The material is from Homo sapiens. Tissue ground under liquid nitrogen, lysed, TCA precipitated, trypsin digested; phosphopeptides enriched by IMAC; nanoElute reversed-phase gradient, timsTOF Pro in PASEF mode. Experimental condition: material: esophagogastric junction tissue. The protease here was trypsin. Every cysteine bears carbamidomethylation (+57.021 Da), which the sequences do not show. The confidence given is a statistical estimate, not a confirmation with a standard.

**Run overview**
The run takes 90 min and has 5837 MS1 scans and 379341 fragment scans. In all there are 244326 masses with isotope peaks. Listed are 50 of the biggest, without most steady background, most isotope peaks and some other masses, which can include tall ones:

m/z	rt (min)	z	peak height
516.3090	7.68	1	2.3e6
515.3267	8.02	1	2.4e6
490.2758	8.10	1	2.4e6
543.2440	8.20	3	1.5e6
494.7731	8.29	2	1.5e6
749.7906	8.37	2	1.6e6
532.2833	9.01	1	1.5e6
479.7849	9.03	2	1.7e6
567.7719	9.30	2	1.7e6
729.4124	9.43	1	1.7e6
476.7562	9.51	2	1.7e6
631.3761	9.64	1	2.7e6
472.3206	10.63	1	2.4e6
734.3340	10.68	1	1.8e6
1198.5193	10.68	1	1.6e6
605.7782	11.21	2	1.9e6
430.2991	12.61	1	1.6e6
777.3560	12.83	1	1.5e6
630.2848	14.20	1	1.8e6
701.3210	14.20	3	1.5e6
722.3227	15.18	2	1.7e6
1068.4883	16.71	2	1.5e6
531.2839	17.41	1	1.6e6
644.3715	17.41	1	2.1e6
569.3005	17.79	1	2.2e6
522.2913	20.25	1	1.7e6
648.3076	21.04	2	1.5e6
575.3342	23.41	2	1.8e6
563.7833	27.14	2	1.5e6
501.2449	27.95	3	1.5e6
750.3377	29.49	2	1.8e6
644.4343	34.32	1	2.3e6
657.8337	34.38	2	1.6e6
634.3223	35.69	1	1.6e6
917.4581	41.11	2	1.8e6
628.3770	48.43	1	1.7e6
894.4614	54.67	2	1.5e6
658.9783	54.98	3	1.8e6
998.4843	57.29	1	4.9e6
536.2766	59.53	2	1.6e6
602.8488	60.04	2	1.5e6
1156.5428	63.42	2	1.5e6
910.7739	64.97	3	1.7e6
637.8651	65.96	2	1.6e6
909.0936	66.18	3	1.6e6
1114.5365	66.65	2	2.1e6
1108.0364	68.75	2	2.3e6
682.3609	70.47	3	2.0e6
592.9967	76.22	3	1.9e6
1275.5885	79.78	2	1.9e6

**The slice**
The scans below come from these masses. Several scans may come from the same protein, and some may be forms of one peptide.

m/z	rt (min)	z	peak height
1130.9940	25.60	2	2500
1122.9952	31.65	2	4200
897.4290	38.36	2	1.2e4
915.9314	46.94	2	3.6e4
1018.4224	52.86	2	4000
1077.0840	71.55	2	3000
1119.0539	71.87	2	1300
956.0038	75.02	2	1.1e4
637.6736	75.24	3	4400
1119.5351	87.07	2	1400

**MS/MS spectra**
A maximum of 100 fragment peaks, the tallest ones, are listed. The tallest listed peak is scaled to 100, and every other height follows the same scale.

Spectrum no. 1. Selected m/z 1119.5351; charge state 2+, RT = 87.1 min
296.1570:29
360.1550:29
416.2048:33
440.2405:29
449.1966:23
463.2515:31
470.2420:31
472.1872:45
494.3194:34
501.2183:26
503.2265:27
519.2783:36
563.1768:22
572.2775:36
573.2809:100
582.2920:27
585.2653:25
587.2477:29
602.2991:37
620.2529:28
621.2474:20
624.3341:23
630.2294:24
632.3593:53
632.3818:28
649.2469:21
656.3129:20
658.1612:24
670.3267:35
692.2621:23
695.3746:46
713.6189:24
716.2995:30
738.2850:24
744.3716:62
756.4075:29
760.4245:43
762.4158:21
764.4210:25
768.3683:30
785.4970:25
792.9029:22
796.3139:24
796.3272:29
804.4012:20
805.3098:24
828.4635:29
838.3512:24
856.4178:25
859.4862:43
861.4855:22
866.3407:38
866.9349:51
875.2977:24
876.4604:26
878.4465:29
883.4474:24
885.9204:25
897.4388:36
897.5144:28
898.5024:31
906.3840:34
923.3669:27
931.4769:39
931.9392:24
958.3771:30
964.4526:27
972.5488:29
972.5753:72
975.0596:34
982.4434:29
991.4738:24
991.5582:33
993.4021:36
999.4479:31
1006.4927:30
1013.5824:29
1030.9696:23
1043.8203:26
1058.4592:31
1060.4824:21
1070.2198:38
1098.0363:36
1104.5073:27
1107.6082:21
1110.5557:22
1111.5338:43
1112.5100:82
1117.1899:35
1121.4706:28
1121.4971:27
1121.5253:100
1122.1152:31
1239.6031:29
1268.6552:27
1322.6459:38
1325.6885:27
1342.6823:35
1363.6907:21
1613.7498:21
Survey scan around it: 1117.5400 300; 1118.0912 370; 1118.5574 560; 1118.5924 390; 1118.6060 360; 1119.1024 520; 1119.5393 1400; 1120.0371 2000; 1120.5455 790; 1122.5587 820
Ions assigned:
972.5753 → y9+
632.3593 → y6+
859.4862 → y8+
760.4245 → y7+
866.3407 → b8+
519.2783 → y5+
923.3669 → b9+
630.2294 → b6-H2O+
838.3512 → a8+
1110.5557 → precursor-H2O++
Sequences that fit: {"LDCGMAFAGDEVLVQLLSGDK": "90%"}

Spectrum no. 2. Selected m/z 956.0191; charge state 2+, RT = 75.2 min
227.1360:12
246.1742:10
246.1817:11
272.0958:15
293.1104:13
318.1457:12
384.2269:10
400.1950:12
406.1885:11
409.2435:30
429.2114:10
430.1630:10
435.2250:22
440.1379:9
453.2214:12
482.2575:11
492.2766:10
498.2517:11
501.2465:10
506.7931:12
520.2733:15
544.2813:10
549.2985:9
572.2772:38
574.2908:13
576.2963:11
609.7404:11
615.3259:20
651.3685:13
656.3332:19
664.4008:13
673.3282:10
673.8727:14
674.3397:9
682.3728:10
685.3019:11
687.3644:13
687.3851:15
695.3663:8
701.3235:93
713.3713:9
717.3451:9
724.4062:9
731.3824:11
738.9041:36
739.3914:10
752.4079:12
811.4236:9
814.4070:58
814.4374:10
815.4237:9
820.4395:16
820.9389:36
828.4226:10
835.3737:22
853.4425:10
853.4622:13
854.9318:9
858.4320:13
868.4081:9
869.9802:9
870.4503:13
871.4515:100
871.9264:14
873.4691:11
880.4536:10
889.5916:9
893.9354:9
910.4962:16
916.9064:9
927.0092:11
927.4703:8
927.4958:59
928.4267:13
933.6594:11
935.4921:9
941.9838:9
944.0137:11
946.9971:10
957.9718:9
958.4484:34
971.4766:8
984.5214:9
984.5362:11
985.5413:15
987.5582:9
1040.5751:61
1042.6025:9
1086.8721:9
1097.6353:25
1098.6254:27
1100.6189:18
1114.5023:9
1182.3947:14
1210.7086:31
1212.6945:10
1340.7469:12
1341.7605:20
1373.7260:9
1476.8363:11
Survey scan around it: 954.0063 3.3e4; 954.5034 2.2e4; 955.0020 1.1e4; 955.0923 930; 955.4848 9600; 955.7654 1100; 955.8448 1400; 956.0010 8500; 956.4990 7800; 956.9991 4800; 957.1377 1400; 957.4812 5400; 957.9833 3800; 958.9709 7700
Ions assigned:
871.4515 → y7+
701.3235 → b6+
1040.5751 → b9+
927.4958 → b8+
814.4070 → b7+
572.2772 → b5+
738.9041 → y12++
1210.7086 → y10+
409.2435 → y3+
1097.6353 → y9+
435.2250 → b4+
820.4395 → y13++
687.3851 → b12++
520.2733 → y4-H2O+
293.1104 → internal EY
651.3685 → y5+
400.1950 → internal VYH
1476.8363 → y12+
246.1817 → y2+
984.5362 → y8+
946.9971 → precursor-H2O++
814.4374 → y6+
673.3282 → a6+
853.4425 → y7-H2O+
811.4236 → y13-H2O++
1373.7260 → b12+
869.9802 → y14++
549.2985 → b10++
Sequences that fit: {"TAVYHEILIGYLEYVK": "99%"}

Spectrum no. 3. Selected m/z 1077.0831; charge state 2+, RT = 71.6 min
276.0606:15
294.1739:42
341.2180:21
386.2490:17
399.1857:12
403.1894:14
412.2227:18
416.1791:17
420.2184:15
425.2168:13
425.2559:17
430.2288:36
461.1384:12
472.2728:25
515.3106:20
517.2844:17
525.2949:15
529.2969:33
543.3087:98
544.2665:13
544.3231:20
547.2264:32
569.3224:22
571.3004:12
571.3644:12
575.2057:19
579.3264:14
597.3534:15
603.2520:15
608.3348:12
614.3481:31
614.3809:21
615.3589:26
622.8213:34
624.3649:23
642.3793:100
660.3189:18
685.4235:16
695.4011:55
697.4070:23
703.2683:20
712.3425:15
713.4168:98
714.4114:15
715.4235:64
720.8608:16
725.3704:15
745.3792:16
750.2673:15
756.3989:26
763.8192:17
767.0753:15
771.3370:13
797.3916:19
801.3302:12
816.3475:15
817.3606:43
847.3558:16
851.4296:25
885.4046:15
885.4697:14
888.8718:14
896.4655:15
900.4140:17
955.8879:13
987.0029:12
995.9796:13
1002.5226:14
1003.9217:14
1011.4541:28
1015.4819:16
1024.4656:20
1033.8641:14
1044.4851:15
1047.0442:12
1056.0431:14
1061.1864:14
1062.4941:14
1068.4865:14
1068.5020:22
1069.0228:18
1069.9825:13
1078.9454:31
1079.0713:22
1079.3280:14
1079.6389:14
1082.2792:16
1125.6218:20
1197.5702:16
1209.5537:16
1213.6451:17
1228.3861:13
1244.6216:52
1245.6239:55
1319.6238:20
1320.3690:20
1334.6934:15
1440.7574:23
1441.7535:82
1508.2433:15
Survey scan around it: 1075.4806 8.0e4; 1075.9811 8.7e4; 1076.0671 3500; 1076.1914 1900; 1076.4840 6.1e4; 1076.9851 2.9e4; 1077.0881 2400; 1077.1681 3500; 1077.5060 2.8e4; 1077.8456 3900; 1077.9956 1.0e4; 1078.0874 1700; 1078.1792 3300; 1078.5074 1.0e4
Ions assigned:
642.3793 → b7+
543.3087 → b6+
713.4168 → b8+
1245.6239 → y11+ 13C
695.4011 → b8-H2O+
1244.6216 → y11+
430.2288 → b5+
622.8213 → y11++
756.3989 → y14++
1440.7574 → y13+
624.3649 → b7-H2O+
614.3809 → a7+
412.2227 → b5-H2O+
685.4235 → a8+
525.2949 → b6-H2O+
Sequences that fit: {"AVSTALVAPVPAPDNTVFEVR": "90%"}

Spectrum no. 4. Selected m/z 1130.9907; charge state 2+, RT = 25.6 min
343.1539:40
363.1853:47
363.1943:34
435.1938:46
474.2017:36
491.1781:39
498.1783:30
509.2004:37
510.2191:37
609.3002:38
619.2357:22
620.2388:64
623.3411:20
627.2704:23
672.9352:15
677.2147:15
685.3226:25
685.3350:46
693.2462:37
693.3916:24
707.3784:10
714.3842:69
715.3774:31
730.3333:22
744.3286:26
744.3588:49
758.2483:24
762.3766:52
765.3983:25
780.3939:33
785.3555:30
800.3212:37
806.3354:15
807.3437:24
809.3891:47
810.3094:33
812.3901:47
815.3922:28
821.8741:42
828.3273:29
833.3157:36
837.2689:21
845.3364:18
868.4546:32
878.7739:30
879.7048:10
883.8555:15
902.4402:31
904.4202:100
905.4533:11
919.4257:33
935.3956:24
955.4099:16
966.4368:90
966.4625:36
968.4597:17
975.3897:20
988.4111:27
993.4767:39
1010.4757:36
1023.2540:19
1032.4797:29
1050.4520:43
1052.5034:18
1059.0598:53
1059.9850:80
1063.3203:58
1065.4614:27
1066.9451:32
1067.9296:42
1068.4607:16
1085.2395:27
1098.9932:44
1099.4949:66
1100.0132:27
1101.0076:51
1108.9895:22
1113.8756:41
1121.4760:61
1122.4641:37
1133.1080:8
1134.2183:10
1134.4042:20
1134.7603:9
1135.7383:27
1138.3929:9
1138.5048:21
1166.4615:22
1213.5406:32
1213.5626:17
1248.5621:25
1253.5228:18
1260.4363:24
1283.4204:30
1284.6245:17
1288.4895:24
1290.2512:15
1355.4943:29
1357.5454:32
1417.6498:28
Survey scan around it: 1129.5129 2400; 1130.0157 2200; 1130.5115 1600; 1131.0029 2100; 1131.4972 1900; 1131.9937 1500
Ions assigned:
904.4202 → y8+
1099.4949 → precursor-CH4SO++ 13C
363.1853 → y3+
1098.9932 → precursor-CH4SO++
821.8741 → y15++
491.1781 → b4+
1122.4641 → precursor-NH3++
1357.5454 → b12+
1032.4797 → y9+
1248.5621 → y11+
619.2357 → b5+
845.3364 → b7+
Sequences that fit: {"M(ox)EVDQPEPADTQPEDISESK": "90%"}

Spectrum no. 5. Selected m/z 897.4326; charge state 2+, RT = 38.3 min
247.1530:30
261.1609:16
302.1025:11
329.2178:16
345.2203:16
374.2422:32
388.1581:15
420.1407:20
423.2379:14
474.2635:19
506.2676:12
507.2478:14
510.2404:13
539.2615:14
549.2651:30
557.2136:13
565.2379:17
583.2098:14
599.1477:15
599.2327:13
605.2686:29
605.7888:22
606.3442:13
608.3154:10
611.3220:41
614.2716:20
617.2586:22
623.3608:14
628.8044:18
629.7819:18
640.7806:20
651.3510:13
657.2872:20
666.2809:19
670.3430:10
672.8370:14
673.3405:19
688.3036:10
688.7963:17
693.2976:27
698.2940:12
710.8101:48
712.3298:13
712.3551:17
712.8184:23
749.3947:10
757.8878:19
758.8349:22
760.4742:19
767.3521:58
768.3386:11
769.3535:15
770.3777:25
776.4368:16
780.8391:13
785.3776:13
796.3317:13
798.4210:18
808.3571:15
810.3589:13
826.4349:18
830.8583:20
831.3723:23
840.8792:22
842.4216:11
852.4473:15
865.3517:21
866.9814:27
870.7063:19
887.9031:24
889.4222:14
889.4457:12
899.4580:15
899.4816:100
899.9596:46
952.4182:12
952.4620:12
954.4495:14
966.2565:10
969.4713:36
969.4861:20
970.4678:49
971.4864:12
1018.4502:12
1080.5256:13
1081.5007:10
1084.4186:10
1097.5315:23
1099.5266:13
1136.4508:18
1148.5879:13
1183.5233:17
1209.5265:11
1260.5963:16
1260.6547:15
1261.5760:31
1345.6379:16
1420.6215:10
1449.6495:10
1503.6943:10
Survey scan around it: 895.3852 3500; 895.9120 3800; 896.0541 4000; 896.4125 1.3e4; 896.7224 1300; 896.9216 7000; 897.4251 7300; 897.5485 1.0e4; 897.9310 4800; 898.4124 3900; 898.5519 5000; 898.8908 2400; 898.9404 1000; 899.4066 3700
Ions assigned:
767.3521 → y12++
710.8101 → y11++
611.3220 → y5+
969.4713 → y8+
374.2422 → b3+
549.2651 → y9++
1097.5315 → y9+
758.8349 → y12-NH3++
840.8792 → y13++
474.2635 → y4+
1183.5233 → b9+
712.3551 → y6+
565.2379 → internal LCYQ
261.1609 → b2+
345.2203 → y3+
1260.5963 → y10+
808.3571 → b6-NH3+
810.3589 → b13++
952.4620 → y8-NH3+
1449.6495 → b11+
1420.6215 → y11+
Sequences that fit: {"LFLCYQQETHEVAR": "99%"}

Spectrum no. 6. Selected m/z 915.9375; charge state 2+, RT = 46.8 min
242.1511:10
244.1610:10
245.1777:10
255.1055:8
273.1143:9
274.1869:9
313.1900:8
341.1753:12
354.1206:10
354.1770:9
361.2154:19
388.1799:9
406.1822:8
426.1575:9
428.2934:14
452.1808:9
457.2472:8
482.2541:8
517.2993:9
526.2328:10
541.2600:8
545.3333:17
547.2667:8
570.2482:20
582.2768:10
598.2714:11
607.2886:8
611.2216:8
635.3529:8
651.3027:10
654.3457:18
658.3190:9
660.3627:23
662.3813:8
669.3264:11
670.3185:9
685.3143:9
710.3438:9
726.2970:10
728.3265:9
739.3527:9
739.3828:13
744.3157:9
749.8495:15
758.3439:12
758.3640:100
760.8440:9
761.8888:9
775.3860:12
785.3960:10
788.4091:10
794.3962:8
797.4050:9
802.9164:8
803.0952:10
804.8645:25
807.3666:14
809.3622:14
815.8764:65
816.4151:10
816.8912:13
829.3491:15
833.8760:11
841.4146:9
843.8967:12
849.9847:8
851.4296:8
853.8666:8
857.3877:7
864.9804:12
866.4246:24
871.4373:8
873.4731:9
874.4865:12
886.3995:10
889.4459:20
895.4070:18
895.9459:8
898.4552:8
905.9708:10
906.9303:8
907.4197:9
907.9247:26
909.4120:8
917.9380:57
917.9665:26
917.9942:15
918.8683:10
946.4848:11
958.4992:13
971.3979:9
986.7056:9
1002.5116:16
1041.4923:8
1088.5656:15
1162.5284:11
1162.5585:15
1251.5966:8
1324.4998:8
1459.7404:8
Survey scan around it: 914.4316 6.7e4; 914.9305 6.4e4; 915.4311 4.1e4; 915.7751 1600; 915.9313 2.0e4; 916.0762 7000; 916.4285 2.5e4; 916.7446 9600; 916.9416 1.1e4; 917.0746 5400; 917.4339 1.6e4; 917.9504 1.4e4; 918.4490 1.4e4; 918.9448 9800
Ions assigned:
758.3640 → y14++
815.8764 → y15++
660.3627 → y6+
361.2154 → y3+
545.3333 → y5+
1002.5116 → y9+
749.8495 → y14-NH3++
1162.5585 → y10+
829.3491 → b8+
807.3666 → y15-NH3++
775.3860 → y7+
669.3264 → b7+
598.2714 → b6+
651.3027 → b7-H2O+
274.1869 → y2+
354.1770 → internal PQGA
907.4197 → precursor-NH3++
906.9303 → precursor-H2O++
541.2600 → b5+
871.4373 → y8-NH3+
Sequences that fit: {"TVDPQGACNLDDALSVR": "98%"}

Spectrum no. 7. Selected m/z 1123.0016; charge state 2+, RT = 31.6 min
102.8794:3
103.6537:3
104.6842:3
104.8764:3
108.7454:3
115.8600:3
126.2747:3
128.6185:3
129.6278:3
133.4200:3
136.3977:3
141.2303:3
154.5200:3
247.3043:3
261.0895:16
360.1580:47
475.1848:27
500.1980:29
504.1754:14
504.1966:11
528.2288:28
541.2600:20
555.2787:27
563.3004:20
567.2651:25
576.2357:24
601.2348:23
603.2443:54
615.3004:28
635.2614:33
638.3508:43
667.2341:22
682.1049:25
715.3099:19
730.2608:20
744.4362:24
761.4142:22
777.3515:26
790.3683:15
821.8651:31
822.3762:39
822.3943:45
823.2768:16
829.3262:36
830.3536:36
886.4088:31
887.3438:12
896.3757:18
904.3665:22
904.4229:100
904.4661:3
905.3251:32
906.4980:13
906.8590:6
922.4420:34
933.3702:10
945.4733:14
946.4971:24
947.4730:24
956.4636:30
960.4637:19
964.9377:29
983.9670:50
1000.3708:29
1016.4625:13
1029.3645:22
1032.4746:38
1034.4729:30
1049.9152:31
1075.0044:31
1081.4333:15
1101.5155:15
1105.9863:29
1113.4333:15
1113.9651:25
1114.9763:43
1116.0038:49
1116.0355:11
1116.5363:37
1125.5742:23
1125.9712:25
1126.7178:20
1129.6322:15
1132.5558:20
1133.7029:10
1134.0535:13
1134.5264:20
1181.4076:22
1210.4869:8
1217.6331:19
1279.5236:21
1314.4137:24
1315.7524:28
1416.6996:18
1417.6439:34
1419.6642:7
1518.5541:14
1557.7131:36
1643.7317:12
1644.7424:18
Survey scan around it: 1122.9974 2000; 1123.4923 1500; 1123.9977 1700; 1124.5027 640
Against scan 4, this peptide measures about 15.98 Da lighter. Shared peaks include scan 4's y8+, y9+ and y15++. Moved by the same mass: that scan's b5+ to 603.2443.
Ions assigned:
904.4229 → y8+
603.2443 → b5+
360.1580 → b3+
1032.4746 → y9+
829.3262 → b7+
821.8651 → y15++
886.4088 → y8-H2O+
475.1848 → b4+
567.2651 → y10++
563.3004 → y5+
261.0895 → b2+
Sequences that fit: {"MEVDQPEPADTQPEDISESK": "90%"}

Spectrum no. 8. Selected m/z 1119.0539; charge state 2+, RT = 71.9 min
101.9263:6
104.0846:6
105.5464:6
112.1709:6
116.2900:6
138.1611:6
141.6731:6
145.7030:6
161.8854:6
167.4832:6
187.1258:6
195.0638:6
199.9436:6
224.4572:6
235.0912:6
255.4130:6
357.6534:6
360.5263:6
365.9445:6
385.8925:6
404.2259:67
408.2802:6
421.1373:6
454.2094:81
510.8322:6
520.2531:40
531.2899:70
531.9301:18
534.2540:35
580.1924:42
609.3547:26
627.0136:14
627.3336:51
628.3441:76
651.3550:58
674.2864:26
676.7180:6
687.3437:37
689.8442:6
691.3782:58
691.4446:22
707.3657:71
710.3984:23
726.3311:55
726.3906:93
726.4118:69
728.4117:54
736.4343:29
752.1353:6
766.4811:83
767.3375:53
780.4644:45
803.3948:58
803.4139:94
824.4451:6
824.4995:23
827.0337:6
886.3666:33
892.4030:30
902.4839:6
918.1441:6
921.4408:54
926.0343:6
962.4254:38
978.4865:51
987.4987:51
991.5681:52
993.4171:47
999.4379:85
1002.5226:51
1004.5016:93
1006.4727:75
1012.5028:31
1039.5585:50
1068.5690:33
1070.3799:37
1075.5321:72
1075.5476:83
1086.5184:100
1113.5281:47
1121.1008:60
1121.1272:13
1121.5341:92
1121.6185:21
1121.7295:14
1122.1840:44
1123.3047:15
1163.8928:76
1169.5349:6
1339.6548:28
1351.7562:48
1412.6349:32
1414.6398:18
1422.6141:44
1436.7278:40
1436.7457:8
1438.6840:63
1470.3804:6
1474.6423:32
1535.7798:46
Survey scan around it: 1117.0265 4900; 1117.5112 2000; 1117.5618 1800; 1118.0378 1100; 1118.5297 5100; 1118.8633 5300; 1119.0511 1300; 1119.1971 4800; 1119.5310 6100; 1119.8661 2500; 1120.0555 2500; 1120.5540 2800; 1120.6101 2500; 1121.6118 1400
Ions assigned:
999.4379 → y9+
726.4118 → b7+
726.3311 → y7+
627.3336 → b6+
1351.7562 → b14+
1068.5690 → b11+
886.3666 → y8+
1412.6349 → y14+
1169.5349 → y11+
Sequences that fit: {"AQSQLVVVGDAVALCSFGACGK": "90%"}

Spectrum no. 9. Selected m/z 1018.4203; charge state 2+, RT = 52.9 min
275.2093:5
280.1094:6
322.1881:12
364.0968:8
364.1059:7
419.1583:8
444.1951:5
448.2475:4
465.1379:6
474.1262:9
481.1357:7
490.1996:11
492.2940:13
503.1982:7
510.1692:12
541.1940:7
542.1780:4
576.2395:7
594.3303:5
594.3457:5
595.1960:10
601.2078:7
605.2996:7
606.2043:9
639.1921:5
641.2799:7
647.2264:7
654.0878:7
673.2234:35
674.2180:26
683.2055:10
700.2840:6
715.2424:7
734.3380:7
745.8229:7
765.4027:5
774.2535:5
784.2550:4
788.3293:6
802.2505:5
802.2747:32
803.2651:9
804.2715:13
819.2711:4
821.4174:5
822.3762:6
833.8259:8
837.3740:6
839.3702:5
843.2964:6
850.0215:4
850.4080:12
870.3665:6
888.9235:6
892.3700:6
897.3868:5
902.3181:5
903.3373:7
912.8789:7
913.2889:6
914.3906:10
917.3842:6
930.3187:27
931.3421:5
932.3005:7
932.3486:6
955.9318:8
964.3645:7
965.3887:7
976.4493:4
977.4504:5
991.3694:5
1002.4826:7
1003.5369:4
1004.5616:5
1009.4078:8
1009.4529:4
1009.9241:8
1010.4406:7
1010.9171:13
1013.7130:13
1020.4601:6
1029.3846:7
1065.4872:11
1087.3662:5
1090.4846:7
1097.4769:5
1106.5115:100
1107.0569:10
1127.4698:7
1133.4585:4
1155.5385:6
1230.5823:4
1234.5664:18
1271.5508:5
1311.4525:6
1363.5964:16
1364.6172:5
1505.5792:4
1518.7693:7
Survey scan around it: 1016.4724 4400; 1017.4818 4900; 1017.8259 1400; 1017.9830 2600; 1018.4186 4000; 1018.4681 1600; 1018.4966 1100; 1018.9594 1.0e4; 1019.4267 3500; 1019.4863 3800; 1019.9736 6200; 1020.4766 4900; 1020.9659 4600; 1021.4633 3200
Ions assigned:
1106.5115 → y10+
673.2234 → b5+
802.2747 → b6+
930.3187 → b7+
1234.5664 → y11+
1363.5964 → y12+
492.2940 → y4+
510.1692 → b4+
322.1881 → y2+
1009.4078 → precursor-H2O++
1009.9241 → precursor-NH3++
913.2889 → b7-NH3+
917.3842 → y15++
837.3740 → y14++
765.4027 → y7+
784.2550 → b6-H2O+
1009.4529 → y9+
Sequences that fit: {"SDCFYEQPDEDGTLGFR": "99%"}

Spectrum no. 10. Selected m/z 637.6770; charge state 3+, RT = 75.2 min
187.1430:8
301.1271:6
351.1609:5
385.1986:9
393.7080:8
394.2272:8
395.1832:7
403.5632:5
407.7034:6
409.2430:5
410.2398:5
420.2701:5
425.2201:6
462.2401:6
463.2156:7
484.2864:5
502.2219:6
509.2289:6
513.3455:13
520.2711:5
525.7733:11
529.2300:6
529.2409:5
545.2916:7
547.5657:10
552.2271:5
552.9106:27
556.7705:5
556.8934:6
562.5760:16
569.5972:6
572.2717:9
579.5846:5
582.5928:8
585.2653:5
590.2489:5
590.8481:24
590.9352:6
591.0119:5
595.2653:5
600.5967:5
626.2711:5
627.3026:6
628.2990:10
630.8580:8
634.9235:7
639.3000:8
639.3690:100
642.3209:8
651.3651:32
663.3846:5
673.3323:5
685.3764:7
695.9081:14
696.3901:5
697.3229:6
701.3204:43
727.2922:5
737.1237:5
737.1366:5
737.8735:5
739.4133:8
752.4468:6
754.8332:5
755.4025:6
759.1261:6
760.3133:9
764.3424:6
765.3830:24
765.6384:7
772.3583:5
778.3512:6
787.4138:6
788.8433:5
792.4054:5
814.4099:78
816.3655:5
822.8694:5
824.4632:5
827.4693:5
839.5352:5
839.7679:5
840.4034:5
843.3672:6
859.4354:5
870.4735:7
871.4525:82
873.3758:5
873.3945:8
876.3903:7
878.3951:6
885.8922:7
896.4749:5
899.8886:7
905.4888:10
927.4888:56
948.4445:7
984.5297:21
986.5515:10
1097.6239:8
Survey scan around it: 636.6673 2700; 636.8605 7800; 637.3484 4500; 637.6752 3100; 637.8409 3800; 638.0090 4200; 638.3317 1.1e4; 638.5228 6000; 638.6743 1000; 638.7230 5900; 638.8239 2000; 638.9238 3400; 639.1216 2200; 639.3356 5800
The same neutral mass as scan 2, in a different charge state and at about the same time. Shared peaks include scan 2's b6+, b7+, b8+, y3+, y5+, y7+, y8+ and y9+.
Ions assigned:
871.4525 → y7+
814.4099 → b7+
927.4888 → b8+
701.3204 → b6+
651.3651 → y5+
984.5297 → y8+
905.4888 → y15++
572.2717 → b5+
1097.6239 → y9+
463.2156 → internal GYLE
407.7034 → b7++
520.2711 → y4-H2O+
529.2409 → internal VYHE
351.1609 → b6++
896.4749 → y15-H2O++
409.2430 → y3+
Sequences that fit: {"TAVYHEILIGYLEYVK": "99%"}

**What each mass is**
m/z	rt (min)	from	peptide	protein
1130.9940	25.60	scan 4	M(ox)EVDQPEPADTQPEDISESK	EP300
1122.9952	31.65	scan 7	MEVDQPEPADTQPEDISESK	EP300
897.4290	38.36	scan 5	LFLCYQQETHEVAR	HELZ2
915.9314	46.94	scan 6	TVDPQGACNLDDALSVR	HELZ2
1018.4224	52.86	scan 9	SDCFYEQPDEDGTLGFR	HELZ2
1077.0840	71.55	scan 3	AVSTALVAPVPAPDNTVFEVR	HELZ2
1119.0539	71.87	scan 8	AQSQLVVVGDAVALCSFGACGK	HELZ2
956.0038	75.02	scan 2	TAVYHEILIGYLEYVK	EP300 (or a close relative)
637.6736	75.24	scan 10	TAVYHEILIGYLEYVK	EP300 (or a close relative)
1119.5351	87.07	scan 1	LDCGMAFAGDEVLVQLLSGDK	HELZ2

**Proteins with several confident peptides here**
- Scans 1, 3, 5, 6, 8 and 9: 6 peptides of 3'-5' exoribonuclease HELZ2 (HELZ2, Q9BYK8). These scans cover residues 661-681, 967-980, 1152-1173, 1408-1428, 1591-1607 and 1750-1766 of its 2896 residues.
- Scans 2, 4, 7 and 10: 2 peptides of Histone acetyltransferase p300 (EP300, Q09472). These scans cover residues 982-1001 and 1411-1426 of its 2414 residues. 1 of the peptides could also come from a close relative.